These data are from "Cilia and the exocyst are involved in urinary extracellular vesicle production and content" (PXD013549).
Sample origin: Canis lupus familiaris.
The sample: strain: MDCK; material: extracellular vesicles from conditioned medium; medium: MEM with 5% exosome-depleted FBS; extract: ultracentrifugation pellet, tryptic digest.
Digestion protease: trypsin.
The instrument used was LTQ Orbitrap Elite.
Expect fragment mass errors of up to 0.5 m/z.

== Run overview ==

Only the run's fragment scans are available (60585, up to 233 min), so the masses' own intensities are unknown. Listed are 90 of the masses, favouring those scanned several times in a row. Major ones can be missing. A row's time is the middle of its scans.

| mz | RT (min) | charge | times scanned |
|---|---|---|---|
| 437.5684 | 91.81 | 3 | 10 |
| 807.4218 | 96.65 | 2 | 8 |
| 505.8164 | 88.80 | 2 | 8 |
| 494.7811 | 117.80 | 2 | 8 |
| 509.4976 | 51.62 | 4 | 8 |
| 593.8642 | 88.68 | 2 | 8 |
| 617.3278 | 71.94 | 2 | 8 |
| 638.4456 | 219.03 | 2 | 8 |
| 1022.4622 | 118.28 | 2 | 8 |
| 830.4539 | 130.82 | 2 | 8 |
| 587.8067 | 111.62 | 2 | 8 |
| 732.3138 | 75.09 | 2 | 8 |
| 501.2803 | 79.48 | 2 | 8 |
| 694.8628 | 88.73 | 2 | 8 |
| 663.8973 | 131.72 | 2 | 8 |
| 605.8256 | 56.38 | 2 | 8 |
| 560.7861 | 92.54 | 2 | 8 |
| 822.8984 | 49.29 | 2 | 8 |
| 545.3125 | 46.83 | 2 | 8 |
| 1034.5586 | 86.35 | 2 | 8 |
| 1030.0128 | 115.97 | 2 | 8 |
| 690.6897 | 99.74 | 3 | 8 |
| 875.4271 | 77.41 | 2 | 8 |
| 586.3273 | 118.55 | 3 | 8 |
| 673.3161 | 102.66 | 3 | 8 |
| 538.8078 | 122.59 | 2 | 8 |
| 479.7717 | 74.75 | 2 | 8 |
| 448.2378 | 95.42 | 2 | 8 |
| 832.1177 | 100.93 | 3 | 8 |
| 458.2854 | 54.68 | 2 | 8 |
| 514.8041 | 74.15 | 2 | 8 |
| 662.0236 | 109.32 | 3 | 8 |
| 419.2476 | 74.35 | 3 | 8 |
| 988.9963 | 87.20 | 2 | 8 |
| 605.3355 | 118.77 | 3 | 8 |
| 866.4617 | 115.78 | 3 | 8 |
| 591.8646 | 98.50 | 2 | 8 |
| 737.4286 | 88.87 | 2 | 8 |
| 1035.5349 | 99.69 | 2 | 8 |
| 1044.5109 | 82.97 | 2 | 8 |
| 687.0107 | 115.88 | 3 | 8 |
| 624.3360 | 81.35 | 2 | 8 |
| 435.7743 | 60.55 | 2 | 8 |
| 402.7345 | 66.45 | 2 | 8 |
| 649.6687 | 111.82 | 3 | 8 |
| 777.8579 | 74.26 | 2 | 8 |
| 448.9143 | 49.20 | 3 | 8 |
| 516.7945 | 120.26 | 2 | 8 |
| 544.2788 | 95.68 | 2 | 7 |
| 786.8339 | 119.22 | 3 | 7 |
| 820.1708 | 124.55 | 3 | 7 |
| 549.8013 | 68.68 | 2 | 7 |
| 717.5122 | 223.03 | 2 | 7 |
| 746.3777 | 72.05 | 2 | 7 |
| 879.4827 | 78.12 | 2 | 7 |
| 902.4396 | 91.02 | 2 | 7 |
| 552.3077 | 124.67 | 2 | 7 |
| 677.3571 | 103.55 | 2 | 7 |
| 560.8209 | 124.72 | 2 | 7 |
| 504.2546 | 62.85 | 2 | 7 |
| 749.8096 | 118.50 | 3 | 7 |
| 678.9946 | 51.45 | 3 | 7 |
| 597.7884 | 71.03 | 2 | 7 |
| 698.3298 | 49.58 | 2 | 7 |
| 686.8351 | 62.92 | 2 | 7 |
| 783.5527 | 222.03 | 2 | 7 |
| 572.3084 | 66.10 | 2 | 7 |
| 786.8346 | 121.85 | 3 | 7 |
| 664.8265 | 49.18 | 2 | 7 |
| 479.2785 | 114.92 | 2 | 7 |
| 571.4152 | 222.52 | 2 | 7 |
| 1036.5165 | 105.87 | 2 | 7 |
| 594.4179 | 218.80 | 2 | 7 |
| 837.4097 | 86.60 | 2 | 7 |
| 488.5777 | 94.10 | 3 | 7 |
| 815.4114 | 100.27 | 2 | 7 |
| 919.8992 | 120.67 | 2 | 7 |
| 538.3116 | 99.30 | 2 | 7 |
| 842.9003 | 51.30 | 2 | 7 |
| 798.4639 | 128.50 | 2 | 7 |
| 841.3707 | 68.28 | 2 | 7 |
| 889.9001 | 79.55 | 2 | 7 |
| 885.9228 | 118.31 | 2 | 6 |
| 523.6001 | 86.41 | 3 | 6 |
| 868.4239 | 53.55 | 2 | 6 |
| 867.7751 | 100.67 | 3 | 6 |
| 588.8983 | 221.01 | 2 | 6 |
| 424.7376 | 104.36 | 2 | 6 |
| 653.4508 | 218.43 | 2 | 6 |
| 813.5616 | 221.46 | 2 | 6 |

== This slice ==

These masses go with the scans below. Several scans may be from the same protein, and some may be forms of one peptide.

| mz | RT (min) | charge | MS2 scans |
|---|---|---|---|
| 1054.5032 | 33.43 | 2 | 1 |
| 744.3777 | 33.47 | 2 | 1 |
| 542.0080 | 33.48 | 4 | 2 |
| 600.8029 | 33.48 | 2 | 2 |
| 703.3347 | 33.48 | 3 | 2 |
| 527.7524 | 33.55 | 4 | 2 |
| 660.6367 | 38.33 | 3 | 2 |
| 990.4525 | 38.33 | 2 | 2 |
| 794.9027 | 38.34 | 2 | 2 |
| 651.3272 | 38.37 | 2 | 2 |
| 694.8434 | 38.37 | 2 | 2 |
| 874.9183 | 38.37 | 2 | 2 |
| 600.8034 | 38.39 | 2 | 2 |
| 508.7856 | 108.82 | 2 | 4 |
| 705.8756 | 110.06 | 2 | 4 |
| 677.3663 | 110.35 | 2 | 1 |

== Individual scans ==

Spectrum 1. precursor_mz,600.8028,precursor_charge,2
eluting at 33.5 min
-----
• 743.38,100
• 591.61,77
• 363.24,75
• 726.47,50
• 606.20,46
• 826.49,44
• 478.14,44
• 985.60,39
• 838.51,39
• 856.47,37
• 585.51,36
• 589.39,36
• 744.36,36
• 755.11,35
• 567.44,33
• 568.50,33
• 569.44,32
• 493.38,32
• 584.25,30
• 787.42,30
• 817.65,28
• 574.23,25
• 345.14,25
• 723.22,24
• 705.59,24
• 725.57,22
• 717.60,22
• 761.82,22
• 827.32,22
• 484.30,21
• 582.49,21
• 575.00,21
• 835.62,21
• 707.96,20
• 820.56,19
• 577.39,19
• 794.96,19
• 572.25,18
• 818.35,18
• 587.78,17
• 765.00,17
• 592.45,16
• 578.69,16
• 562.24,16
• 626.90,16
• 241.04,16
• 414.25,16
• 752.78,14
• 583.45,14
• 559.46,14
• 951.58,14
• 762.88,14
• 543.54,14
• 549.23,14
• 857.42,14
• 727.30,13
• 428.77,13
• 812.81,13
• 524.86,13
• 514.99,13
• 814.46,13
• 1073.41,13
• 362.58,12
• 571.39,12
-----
Fragment assignments: 345.14 [b3+], 363.24 [y3+], 428.77 [y7++], 478.14 [y4+], 493.38 [y8++], 577.39 [b5-H2O+], 591.61 [prec-H2O++], 606.20 [y5+], 723.22 [b6+], 743.38 [y6+], 744.36 [y6+ isotope], 838.51 [b7+], 856.47 [y7+], 857.42 [y7+ isotope], 985.60 [y8+]
Best hit: SQELHKDTSR [0.99]
Protein: Folate receptor-like domain-containing protein (LOC476816, A0A8C0MV58)

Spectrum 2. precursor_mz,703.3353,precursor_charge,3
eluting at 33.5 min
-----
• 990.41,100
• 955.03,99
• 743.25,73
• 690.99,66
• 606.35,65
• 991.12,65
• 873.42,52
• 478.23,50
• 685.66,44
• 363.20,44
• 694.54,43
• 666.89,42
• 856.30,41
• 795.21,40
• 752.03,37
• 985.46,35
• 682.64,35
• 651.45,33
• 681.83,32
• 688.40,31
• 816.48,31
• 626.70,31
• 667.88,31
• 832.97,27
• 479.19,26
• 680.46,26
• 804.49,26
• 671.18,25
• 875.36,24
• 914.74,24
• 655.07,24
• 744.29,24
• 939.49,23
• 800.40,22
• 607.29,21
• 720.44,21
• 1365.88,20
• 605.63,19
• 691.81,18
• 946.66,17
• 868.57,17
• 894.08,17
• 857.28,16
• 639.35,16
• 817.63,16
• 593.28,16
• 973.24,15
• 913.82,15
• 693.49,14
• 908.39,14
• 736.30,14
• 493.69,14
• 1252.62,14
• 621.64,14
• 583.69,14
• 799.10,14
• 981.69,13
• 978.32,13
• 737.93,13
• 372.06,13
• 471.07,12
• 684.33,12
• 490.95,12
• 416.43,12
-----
Against scan 1, this peptide measures about 907.39 Da heavier. The peaks in common include that scan's y3+, y4+, y5+, y6+, y7+ and y8+. Moved by the same mass: that scan's b3+ to 1252.62 (b11+ here).
Fragment assignments: 363.20 [y3+], 372.06 [y9+++ or y6++], 478.23 [y4+], 583.69 [y15+++], 593.28 [a5+], 606.35 [y5+], 607.29 [y5+ isotope], 626.70 [b11++], 651.45 [y11++], 720.44 [b6+], 743.25 [y6+], 752.03 [b13++], 795.21 [y14++], 856.30 [y7+], 857.28 [y7+ isotope], 873.42 [b15++], 875.36 [y15++], 908.39 [b8+], 955.03 [y16++], 985.46 [y8+], 990.41 [y17++], 1252.62 [b11+]
Best hit: KAC(cam)C(cam)TVSTSQELHKDTSR [0.99]
Protein: Folate receptor-like domain-containing protein (LOC476816, A0A8C0MV58)

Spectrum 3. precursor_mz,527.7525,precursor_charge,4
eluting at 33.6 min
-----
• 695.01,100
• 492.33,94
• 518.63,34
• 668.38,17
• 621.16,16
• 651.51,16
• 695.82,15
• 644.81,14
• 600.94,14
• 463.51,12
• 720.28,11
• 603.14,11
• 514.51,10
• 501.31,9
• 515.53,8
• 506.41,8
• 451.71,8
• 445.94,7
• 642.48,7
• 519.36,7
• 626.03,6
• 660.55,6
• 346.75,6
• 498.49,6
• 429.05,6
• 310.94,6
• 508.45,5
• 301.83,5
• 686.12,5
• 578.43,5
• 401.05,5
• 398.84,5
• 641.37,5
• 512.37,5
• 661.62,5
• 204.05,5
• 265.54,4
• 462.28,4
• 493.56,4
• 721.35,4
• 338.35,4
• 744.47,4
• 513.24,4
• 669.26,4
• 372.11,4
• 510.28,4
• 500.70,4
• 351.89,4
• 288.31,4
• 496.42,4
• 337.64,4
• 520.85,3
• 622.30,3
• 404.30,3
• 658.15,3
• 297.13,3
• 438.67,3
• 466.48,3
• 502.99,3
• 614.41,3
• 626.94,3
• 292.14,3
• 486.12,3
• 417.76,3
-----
Fragment assignments: 600.94 [y10++], 603.14 [b5-H2O+], 621.16 [b5+], 622.30 [b5+ isotope], 651.51 [y11++], 695.01 [y12++], 720.28 [b6+], 721.35 [b6+ isotope]
Best hit: KAC(cam)C(cam)TVSTSQELHKDTSR [0.99]
Protein: Folate receptor-like domain-containing protein (LOC476816, A0A8C0MV58)

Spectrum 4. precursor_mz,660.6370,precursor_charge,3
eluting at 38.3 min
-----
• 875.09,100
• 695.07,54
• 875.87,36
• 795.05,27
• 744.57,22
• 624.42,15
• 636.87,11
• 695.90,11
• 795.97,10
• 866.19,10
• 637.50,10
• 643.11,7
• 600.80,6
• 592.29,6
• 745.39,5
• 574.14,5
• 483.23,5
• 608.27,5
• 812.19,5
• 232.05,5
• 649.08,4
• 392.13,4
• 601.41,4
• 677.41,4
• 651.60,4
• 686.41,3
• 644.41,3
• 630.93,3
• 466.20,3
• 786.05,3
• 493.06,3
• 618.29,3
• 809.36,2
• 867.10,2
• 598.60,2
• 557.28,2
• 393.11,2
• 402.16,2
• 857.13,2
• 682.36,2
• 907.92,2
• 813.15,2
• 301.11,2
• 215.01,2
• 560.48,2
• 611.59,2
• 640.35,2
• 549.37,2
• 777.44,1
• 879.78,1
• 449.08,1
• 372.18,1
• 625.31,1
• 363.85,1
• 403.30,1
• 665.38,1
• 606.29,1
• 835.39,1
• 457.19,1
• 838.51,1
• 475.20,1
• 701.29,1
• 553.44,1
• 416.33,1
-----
Relative to scan 3, this peptide measures about 128.09 Da lighter. The peaks in common include that scan's y10++, y11++ and y12++. Moved by the same mass: that scan's b6+ to 592.29 (b5+ here).
Fragment assignments: 232.05 [b2+], 392.13 [b3+], 557.28 [y9++], 592.29 [b5+], 600.80 [y10++], 651.60 [y11++], 695.07 [y12++], 744.57 [y13++], 795.05 [y14++], 809.36 [b14++], 866.19 [y15-H2O++], 875.09 [y15++]
Best hit: AC(cam)C(cam)TVSTSQELHKDTSR [0.99]
Protein: Folate receptor-like domain-containing protein (LOC476816, A0A8C0MV58)

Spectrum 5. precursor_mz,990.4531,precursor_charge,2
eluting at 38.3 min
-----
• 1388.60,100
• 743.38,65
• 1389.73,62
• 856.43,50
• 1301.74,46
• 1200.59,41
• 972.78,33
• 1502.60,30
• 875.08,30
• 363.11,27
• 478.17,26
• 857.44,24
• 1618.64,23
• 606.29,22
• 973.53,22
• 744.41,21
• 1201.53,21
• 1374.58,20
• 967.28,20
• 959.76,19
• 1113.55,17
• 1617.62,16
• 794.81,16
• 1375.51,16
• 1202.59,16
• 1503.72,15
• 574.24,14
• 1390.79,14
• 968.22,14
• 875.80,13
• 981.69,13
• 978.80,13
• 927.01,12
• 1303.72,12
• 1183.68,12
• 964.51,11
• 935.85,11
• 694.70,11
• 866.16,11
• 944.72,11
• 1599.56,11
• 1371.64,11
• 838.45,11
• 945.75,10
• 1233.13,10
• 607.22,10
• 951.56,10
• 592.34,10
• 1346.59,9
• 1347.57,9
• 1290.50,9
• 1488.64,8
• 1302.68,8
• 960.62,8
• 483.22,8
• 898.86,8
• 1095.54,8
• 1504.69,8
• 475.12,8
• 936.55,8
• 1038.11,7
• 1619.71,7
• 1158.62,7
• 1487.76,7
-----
Compared with scan 2, the neutral mass is about 128.09 Da lighter. Shared peaks include scan 2's y3+, y4+, y5+, y6+, y7+, y14++ and y15++.
Fragment assignments: 363.11 [y3+], 475.12 [b4-H2O+], 478.17 [y4+], 574.24 [b5-H2O+], 606.29 [y5+], 607.22 [y5+ isotope], 743.38 [y6+], 744.41 [y6+ isotope], 794.81 [y14++], 838.45 [y7-H2O+], 856.43 [y7+], 857.44 [y7+ isotope], 875.08 [y15++], 981.69 [prec-H2O++], 1095.54 [y9-H2O+], 1113.55 [y9+], 1200.59 [y10+], 1201.53 [y10+ isotope], 1301.74 [y11+], 1302.68 [y11+ isotope], 1346.59 [a12+], 1371.64 [y12-NH3+], 1374.58 [b12+], 1375.51 [b12+ isotope], 1388.60 [y12+], 1389.73 [y12+ isotope], 1487.76 [y13+], 1502.60 [b13+], 1503.72 [b13+ isotope], 1599.56 [b14-H2O+], 1617.62 [b14+]
Best hit: AC(cam)C(cam)TVSTSQELHKDTSR [0.99]
Protein: Folate receptor-like domain-containing protein (LOC476816, A0A8C0MV58)

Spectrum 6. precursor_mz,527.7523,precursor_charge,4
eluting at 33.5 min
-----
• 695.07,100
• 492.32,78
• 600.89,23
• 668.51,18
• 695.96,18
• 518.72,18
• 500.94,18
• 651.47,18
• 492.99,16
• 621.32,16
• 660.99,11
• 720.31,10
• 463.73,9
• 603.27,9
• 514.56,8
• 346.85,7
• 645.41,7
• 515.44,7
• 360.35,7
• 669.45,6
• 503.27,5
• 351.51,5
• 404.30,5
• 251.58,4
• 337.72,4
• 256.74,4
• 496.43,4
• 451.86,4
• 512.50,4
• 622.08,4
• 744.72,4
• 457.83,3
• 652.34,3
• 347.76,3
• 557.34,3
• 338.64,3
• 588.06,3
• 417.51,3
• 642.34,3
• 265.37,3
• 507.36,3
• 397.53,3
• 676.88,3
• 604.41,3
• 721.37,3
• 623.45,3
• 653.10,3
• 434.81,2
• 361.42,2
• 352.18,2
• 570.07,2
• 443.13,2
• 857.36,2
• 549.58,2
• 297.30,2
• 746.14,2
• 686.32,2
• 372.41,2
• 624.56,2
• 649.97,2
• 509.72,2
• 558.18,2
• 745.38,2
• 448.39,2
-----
Same precursor as scan 3 and at about the same time. Shared peaks include that scan's b5+, b6+, y10++, y11++ and y12++.
Fragment assignments: 360.35 [b3+], 463.73 [y12+++], 492.32 [a4+], 600.89 [y10++], 603.27 [b5-H2O+], 604.41 [b5-H2O+ isotope], 621.32 [b5+], 651.47 [y11++], 660.99 [y17+++], 695.07 [y12++], 720.31 [b6+], 721.37 [b6+ isotope]
Best hit: KAC(cam)C(cam)TVSTSQELHKDTSR [0.99]
Protein: Folate receptor-like domain-containing protein (LOC476816, A0A8C0MV58)

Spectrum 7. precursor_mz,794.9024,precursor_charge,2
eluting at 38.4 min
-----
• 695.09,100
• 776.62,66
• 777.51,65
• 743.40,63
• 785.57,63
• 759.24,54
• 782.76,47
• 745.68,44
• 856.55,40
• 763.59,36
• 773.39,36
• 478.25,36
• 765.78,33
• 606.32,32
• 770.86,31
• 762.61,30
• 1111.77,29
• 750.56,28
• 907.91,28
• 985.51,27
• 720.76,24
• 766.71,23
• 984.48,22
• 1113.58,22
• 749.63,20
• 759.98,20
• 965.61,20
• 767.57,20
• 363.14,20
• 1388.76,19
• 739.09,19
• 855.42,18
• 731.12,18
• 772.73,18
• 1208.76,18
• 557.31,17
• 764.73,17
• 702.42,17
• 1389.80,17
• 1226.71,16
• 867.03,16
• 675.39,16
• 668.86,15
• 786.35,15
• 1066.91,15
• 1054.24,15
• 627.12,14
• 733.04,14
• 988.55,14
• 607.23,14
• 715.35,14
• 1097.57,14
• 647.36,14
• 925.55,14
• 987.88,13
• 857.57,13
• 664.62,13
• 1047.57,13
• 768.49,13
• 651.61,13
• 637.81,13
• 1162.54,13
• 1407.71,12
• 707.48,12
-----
Relative to scan 1, the neutral mass is about 388.20 Da heavier. Recurring here: that scan's y3+, y4+, y5+, y6+, y7+ and y8+. Shifted by that mass: scan 1's b7+ to 1226.71 (b11+ here).
Fragment assignments: 363.14 [y3+], 478.25 [y4+], 557.31 [y9++], 606.32 [y5+], 607.23 [y5+ isotope], 651.61 [y11++], 695.09 [y12++], 715.35 [b7-H2O+], 743.40 [y6+], 785.57 [prec-H2O++], 856.55 [y7+], 857.57 [y7+ isotope], 985.51 [y8+], 1113.58 [y9+], 1226.71 [b11+], 1388.76 [y12+], 1389.80 [y12+ isotope]
Best hit: TVSTSQELHKDTSR [0.99]
Protein: Folate receptor-like domain-containing protein (LOC476816, A0A8C0MV58)

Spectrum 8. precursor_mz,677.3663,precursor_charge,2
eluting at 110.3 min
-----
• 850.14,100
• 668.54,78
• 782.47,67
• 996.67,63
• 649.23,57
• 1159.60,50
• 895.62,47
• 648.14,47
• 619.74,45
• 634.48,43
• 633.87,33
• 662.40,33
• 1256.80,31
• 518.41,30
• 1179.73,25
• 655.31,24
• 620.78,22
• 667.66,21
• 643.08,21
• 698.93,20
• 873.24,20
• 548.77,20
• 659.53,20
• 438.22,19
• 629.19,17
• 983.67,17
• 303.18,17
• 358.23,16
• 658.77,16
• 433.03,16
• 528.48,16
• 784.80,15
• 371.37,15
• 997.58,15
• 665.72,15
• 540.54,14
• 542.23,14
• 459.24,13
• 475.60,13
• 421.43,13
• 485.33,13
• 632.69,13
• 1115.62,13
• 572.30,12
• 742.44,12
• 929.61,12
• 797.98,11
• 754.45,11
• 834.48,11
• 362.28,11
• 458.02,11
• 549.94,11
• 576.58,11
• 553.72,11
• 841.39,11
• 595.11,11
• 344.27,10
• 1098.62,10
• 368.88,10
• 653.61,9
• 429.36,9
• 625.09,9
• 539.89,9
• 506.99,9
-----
Fragment assignments: 358.23 [b3+], 371.37 [y3+], 459.24 [b4+], 518.41 [y4+], 629.19 [y10++], 668.54 [prec-H2O++], 782.47 [y6+], 895.62 [y7+], 983.67 [b8+], 996.67 [y8+], 997.58 [y8+ isotope], 1159.60 [y9+], 1179.73 [b10+], 1256.80 [y10+]
Best hit: PPYTITYFPVR [0.99]
Protein: Glutathione S-transferase (A0A8C0NVB3)

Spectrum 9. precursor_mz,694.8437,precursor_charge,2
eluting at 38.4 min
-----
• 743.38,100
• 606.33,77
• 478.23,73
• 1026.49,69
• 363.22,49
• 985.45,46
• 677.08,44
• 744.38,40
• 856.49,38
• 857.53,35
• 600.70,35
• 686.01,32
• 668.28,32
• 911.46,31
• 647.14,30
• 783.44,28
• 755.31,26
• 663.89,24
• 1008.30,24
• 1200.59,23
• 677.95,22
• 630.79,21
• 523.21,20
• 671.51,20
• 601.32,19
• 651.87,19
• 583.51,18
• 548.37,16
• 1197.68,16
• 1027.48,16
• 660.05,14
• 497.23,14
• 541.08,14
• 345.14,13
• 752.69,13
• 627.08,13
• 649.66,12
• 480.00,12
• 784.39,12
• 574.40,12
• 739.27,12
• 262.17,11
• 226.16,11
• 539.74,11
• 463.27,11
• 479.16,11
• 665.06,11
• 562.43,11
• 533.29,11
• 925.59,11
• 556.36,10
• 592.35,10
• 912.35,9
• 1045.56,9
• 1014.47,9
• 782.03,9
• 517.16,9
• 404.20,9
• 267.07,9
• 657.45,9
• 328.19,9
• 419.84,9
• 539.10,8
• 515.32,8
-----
Compared with scan 1, this peptide measures about 188.08 Da heavier. Shared peaks include scan 1's y3+, y4+, y5+, y6+, y7+ and y8+. Shifted by that mass: that scan's b3+ to 533.29 (b5+ here), b6+ to 911.46 (b8+ here), b7+ to 1026.49 (b9+ here).
Fragment assignments: 262.17 [y2+], 363.22 [y3+], 404.20 [b4+], 478.23 [y4+], 479.16 [y4+ isotope], 533.29 [b5+], 600.70 [y10++], 606.33 [y5+], 686.01 [prec-H2O++], 743.38 [y6+], 744.38 [y6+ isotope], 783.44 [b7+], 784.39 [b7+ isotope], 856.49 [y7+], 911.46 [b8+], 912.35 [b8+ isotope], 985.45 [y8+], 1026.49 [b9+], 1027.48 [b9+ isotope], 1200.59 [y10+]
Best hit: STSQELHKDTSR [0.99]
Protein: Folate receptor-like domain-containing protein (LOC476816, A0A8C0MV58)

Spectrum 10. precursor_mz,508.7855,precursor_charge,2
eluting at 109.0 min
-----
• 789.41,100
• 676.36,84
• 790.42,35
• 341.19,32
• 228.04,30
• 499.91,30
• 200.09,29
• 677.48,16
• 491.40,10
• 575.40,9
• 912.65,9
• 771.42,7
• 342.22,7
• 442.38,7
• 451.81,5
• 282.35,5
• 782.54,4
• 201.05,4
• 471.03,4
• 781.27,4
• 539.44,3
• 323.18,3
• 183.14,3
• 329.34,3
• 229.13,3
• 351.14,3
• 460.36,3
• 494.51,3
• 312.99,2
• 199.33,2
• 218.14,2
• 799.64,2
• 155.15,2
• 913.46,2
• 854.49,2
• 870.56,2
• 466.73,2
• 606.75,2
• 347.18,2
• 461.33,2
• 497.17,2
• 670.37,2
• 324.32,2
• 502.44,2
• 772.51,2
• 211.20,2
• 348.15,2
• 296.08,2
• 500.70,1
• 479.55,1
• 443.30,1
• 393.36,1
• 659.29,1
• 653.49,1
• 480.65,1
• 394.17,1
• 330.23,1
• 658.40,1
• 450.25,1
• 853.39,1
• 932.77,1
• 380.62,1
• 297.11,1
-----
Fragment assignments: 200.09 [a2+], 228.04 [b2+], 323.18 [b3-H2O+], 341.19 [b3+], 499.91 [prec-H2O++], 676.36 [y6+], 677.48 [y6+ isotope], 789.41 [y7+], 790.42 [y7+ isotope]
Best hit: LNLDDVTVK [0.99]
Protein: Solute carrier family 23 member 2 (SLC23A2, A0A8C0P3M7)

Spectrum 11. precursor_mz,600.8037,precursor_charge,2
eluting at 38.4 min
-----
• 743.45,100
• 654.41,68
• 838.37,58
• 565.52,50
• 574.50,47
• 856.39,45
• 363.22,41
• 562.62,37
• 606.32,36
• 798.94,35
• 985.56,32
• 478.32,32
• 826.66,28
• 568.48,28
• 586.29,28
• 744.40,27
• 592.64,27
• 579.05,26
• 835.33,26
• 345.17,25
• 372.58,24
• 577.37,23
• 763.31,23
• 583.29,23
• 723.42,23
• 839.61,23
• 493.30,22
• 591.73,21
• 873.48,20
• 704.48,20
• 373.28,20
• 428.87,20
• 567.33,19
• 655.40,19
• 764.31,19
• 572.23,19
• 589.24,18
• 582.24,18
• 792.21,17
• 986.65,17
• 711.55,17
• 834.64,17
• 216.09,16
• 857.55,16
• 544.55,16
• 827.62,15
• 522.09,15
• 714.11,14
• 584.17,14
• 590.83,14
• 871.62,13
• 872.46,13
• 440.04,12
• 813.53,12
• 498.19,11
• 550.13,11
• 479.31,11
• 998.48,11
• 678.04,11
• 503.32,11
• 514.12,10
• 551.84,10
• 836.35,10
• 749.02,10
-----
The same precursor as scan 1, but 5 min later. Recurring here: scan 1's y3+, y4+, y5+, y6+, y7+, y7++, y8+ and y8++.
Fragment assignments: 216.09 [b2+], 345.17 [b3+], 363.22 [y3+], 428.87 [y7++], 478.32 [y4+], 479.31 [y4+ isotope], 493.30 [y8++], 577.37 [b5-H2O+], 591.73 [prec-H2O++], 606.32 [y5+], 723.42 [b6+], 743.45 [y6+], 744.40 [y6+ isotope], 838.37 [b7+], 856.39 [y7+], 857.55 [y7+ isotope], 985.56 [y8+], 986.65 [y8+ isotope]
Best hit: SQELHKDTSR [0.99]
Protein: Folate receptor-like domain-containing protein (LOC476816, A0A8C0MV58)

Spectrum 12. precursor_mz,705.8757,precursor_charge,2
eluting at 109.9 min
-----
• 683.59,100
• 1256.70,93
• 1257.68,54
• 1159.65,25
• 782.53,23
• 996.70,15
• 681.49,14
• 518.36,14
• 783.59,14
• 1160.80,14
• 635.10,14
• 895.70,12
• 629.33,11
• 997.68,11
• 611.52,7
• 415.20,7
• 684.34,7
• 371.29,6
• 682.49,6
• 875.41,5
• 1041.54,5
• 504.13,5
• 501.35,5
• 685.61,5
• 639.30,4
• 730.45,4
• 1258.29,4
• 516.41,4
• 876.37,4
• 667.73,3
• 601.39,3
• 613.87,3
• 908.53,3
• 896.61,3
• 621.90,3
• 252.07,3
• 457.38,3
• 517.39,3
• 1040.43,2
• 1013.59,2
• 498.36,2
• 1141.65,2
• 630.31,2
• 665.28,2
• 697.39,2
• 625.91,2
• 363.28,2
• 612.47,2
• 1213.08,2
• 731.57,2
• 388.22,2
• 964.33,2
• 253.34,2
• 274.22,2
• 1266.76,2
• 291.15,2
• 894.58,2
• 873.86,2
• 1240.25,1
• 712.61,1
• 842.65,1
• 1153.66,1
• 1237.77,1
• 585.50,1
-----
Relative to scan 8, this peptide measures about 57.02 Da heavier. The peaks in common include scan 8's y3+, y4+, y6+, y7+, y8+, y9+ and y10+. Moved by the same mass: scan 8's b3+ to 415.20, b4+ to 516.41, b8+ to 1040.43.
Fragment assignments: 252.07 [b2+], 274.22 [y2+], 371.29 [y3+], 415.20 [b3+], 498.36 [b4-H2O+], 501.35 [y4-NH3+], 516.41 [b4+], 518.36 [y4+], 601.39 [a5+], 629.33 [b5+], 630.31 [b5+ isotope], 681.49 [y5+], 682.49 [y5+ isotope], 730.45 [b6+], 731.57 [b6+ isotope], 782.53 [y6+], 783.59 [y6+ isotope], 875.41 [b7-H2O+], 876.37 [b7-H2O+ isotope], 895.70 [y7+], 896.61 [y7+ isotope], 996.70 [y8+], 997.68 [y8+ isotope], 1040.43 [b8+], 1141.65 [y9-H2O+], 1159.65 [y9+], 1160.80 [y9+ isotope], 1256.70 [y10+], 1257.68 [y10+ isotope]
Best hit: (cam)-PPYTITYFPVR [0.80]; else none of these [0.20]
Protein: Glutathione S-transferase (A0A8C0NVB3), if the peptide is right

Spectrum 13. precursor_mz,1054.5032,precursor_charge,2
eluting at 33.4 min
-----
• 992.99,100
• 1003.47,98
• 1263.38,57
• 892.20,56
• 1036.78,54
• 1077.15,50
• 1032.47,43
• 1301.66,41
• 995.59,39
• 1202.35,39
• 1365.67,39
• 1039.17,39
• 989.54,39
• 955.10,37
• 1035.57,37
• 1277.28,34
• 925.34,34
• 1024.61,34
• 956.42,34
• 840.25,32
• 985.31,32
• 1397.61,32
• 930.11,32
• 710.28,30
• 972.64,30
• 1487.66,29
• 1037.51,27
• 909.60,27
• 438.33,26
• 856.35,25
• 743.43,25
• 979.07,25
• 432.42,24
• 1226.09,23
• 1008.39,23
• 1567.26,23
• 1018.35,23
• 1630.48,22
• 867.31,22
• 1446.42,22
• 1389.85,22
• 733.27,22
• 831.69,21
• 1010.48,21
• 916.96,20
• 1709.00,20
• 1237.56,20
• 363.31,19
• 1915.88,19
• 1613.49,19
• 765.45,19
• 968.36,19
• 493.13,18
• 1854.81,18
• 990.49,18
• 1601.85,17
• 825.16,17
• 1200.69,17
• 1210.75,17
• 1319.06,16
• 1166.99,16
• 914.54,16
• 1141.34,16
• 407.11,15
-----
The same neutral mass as scan 2, in a different charge state and at about the same time. Shared peaks include that scan's y3+, y6+, y7+, y8+ and y16++.
Fragment assignments: 363.31 [y3+], 743.43 [y6+], 856.35 [y7+], 955.10 [y16++], 968.36 [y8-NH3+], 985.31 [y8+], 995.59 [b9+], 1200.69 [y10+], 1301.66 [y11+], 1365.67 [b12+], 1487.66 [y13+], 1915.88 [b17-H2O+]
Best hit: KAC(cam)C(cam)TVSTSQELHKDTSR [0.99]
Protein: Folate receptor-like domain-containing protein (LOC476816, A0A8C0MV58)

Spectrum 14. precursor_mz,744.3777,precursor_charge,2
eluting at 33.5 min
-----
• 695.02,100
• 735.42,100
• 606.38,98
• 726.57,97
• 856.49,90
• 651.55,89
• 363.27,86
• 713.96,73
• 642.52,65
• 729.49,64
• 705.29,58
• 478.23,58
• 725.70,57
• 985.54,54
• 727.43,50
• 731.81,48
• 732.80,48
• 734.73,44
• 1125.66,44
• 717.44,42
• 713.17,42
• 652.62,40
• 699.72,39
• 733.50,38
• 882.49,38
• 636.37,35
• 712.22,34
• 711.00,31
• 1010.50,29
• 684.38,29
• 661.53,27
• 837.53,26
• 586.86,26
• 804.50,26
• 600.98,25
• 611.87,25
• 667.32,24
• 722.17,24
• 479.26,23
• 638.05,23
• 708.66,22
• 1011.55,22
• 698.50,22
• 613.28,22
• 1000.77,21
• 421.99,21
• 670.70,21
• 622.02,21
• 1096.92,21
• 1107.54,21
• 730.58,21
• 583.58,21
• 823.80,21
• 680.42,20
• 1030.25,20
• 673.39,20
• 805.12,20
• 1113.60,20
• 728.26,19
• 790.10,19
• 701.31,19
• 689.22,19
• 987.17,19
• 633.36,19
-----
Against scan 9, the neutral mass is about 99.07 Da heavier. Shared peaks include scan 9's y3+, y4+, y5+, y7+, y8+ and y10++. Moved by the same mass: scan 9's b7+ to 882.49 (b8+ here), b8+ to 1010.50 (b9+ here), b9+ to 1125.66 (b10+ here).
Fragment assignments: 363.27 [y3+], 478.23 [y4+], 479.26 [y4+ isotope], 600.98 [y10++], 606.38 [y5+], 651.55 [y11++], 695.02 [y12++], 735.42 [prec-H2O++], 856.49 [y7+], 882.49 [b8+], 985.54 [y8+], 1010.50 [b9+], 1011.55 [b9+ isotope], 1107.54 [b10-H2O+], 1113.60 [y9+], 1125.66 [b10+]
Best hit: VSTSQELHKDTSR [0.99]
Protein: Folate receptor-like domain-containing protein (LOC476816, A0A8C0MV58)

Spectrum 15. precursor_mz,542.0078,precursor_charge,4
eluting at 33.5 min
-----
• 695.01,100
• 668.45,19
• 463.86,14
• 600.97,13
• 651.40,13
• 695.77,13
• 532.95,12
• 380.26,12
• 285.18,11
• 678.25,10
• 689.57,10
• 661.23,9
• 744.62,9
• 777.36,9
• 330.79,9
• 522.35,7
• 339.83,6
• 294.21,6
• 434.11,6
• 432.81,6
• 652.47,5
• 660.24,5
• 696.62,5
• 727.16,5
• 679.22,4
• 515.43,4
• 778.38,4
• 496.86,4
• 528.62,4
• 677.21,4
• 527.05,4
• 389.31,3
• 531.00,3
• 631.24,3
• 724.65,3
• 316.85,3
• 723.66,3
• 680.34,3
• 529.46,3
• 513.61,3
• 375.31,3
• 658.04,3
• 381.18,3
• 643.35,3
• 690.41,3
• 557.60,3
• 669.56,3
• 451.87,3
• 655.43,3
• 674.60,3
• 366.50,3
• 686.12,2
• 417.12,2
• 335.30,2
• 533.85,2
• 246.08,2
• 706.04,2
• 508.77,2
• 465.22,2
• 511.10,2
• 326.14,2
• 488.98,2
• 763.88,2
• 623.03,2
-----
Fragment assignments: 417.12 [b3+], 463.86 [y12+++], 600.97 [y10++], 651.40 [y11++], 661.23 [b5-NH3+], 678.25 [b5+], 679.22 [b5+ isotope], 695.01 [y12++], 744.62 [y13++], 777.36 [b6+], 778.38 [b6+ isotope]
Best hit: (cam)-KAC(cam)C(cam)TVSTSQELHKDTSR [0.35]; else K(cam)AC(cam)C(cam)TVSTSQELHKDTSR [0.05]; else none of these [0.60]
Too few site-determining ions to place the modification firmly.
Protein: Folate receptor-like domain-containing protein (LOC476816, A0A8C0MV58), if the peptide is right

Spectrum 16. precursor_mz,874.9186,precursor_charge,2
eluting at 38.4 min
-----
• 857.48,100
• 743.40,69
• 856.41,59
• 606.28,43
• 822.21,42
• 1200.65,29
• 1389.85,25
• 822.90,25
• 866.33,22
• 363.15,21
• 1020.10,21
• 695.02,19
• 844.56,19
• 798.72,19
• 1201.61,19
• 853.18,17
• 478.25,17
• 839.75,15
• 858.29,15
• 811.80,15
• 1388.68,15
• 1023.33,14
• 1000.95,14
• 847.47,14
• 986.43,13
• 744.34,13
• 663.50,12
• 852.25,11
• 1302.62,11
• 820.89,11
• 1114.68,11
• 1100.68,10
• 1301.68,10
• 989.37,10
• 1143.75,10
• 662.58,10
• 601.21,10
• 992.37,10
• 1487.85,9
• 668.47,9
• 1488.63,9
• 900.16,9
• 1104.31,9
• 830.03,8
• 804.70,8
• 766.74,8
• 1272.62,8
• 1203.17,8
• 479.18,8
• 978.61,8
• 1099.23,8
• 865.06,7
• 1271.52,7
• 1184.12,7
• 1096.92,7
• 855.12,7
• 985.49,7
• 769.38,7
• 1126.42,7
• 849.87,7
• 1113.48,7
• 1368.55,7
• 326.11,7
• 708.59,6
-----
Against scan 7, the neutral mass is about 160.03 Da heavier. The peaks in common include scan 7's y4+, y5+, y6+, y7+, y8+, y9+, y12+ and y12++.
Fragment assignments: 363.15 [y3+], 478.25 [y4+], 606.28 [y5+], 695.02 [y12++], 743.40 [y6+], 744.34 [y6+ isotope], 856.41 [y7+], 985.49 [y8+], 989.37 [b9-NH3+], 1113.48 [y9+], 1126.42 [b10-NH3+], 1200.65 [y10+], 1201.61 [y10+ isotope], 1271.52 [b11+], 1301.68 [y11+], 1368.55 [b12-H2O+], 1388.68 [y12+]
Best hit: C(cam)TVSTSQELHKDTSR [0.99]
Protein: Folate receptor-like domain-containing protein (LOC476816, A0A8C0MV58)

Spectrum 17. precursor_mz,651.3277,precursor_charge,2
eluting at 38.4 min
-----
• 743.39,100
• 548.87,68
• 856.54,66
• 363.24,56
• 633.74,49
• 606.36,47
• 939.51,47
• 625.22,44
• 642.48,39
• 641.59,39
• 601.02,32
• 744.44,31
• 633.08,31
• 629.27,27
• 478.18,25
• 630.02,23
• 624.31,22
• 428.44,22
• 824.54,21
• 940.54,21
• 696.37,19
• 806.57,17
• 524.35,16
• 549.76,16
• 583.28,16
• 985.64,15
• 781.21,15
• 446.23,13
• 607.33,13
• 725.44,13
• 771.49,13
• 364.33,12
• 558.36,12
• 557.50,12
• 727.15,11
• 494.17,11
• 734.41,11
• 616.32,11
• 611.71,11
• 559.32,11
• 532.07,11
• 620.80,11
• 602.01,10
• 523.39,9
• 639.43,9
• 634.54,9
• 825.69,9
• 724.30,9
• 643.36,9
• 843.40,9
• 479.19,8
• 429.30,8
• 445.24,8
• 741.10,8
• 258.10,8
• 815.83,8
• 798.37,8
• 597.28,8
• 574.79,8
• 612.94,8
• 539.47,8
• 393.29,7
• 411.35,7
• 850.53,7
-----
Compared with scan 9, this peptide measures about 87.03 Da lighter. Recurring here: that scan's y3+, y4+, y5+, y6+, y7+, y8+ and y10++. Moved by the same mass: scan 9's b5+ to 446.23 (b4+ here), b7+ to 696.37 (b6+ here), b8+ to 824.54 (b7+ here), b9+ to 939.51 (b8+ here).
Fragment assignments: 363.24 [y3+], 364.33 [y3+ isotope], 446.23 [b4+], 478.18 [y4+], 479.19 [y4+ isotope], 557.50 [y9++], 601.02 [y10++], 606.36 [y5+], 607.33 [y5+ isotope], 642.48 [prec-H2O++], 696.37 [b6+], 725.44 [y6-H2O+], 743.39 [y6+], 744.44 [y6+ isotope], 824.54 [b7+], 825.69 [b7+ isotope], 856.54 [y7+], 939.51 [b8+], 940.54 [b8+ isotope], 985.64 [y8+]
Best hit: TSQELHKDTSR [0.99]
Protein: Folate receptor-like domain-containing protein (LOC476816, A0A8C0MV58)

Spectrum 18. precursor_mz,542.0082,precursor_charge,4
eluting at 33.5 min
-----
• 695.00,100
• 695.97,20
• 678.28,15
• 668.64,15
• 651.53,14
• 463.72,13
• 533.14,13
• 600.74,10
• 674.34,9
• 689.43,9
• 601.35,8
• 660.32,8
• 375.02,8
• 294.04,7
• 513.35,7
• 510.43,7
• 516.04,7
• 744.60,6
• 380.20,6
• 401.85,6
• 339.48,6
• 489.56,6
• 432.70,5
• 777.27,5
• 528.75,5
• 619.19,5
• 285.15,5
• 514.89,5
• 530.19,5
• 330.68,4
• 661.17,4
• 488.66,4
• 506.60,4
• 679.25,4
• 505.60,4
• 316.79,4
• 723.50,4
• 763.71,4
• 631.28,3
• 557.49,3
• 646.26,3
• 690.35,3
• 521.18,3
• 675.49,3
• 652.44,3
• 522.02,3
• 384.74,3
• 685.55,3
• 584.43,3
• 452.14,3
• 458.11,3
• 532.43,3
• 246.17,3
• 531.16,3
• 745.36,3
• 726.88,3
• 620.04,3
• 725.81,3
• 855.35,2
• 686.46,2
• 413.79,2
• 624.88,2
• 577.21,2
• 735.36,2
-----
Fragment assignments: 463.72 [y12+++], 577.21 [b4+], 600.74 [y10++], 651.53 [y11++], 678.28 [b5+], 679.25 [b5+ isotope], 695.00 [y12++], 777.27 [b6+]
Best hit: (cam)-KAC(cam)C(cam)TVSTSQELHKDTSR [0.35]; else K(cam)AC(cam)C(cam)TVSTSQELHKDTSR [0.05]; else none of these [0.60]
Too few site-determining ions to place the modification firmly.
Protein: Folate receptor-like domain-containing protein (LOC476816, A0A8C0MV58), if the peptide is right

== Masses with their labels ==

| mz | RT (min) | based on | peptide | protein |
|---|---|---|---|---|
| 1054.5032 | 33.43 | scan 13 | KAC(cam)C(cam)TVSTSQELHKDTSR | Folate receptor-like domain-containing protein (A0A8C0MV58) |
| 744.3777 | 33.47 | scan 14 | VSTSQELHKDTSR | Folate receptor-like domain-containing protein (A0A8C0MV58) |
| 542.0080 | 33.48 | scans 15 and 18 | (cam)-KAC(cam)C(cam)TVSTSQELHKDTSR (only a guess) | Folate receptor-like domain-containing protein (A0A8C0MV58), if the peptide is right |
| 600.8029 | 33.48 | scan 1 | SQELHKDTSR | Folate receptor-like domain-containing protein (A0A8C0MV58) |
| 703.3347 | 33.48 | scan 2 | KAC(cam)C(cam)TVSTSQELHKDTSR | Folate receptor-like domain-containing protein (A0A8C0MV58) |
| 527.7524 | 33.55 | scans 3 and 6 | KAC(cam)C(cam)TVSTSQELHKDTSR | Folate receptor-like domain-containing protein (A0A8C0MV58) |
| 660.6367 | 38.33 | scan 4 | AC(cam)C(cam)TVSTSQELHKDTSR | Folate receptor-like domain-containing protein (A0A8C0MV58) |
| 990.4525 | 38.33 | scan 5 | AC(cam)C(cam)TVSTSQELHKDTSR | Folate receptor-like domain-containing protein (A0A8C0MV58) |
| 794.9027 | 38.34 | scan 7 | TVSTSQELHKDTSR | Folate receptor-like domain-containing protein (A0A8C0MV58) |
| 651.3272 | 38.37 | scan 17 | TSQELHKDTSR | Folate receptor-like domain-containing protein (A0A8C0MV58) |
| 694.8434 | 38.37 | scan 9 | STSQELHKDTSR | Folate receptor-like domain-containing protein (A0A8C0MV58) |
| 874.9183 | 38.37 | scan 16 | C(cam)TVSTSQELHKDTSR | Folate receptor-like domain-containing protein (A0A8C0MV58) |
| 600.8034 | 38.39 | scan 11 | SQELHKDTSR | Folate receptor-like domain-containing protein (A0A8C0MV58) |
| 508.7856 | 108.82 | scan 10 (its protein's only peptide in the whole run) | LNLDDVTVK | SLC23A2 (rests on one peptide) |
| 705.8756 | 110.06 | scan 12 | (cam)-PPYTITYFPVR (uncertain) | Glutathione S-transferase (A0A8C0NVB3), if the peptide is right |
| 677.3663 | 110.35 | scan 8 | PPYTITYFPVR | Glutathione S-transferase (A0A8C0NVB3) |

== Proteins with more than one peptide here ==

- Scans 1, 2, 3, 4, 5, 6, 7, 9, 11, 13, 14, 16 and 17: 8 peptides of Folate receptor-like domain-containing protein (LOC476816, A0A8C0MV58). These scans cover residues 65-82 of its 263 residues. Scans 15 and 18 may belong here too.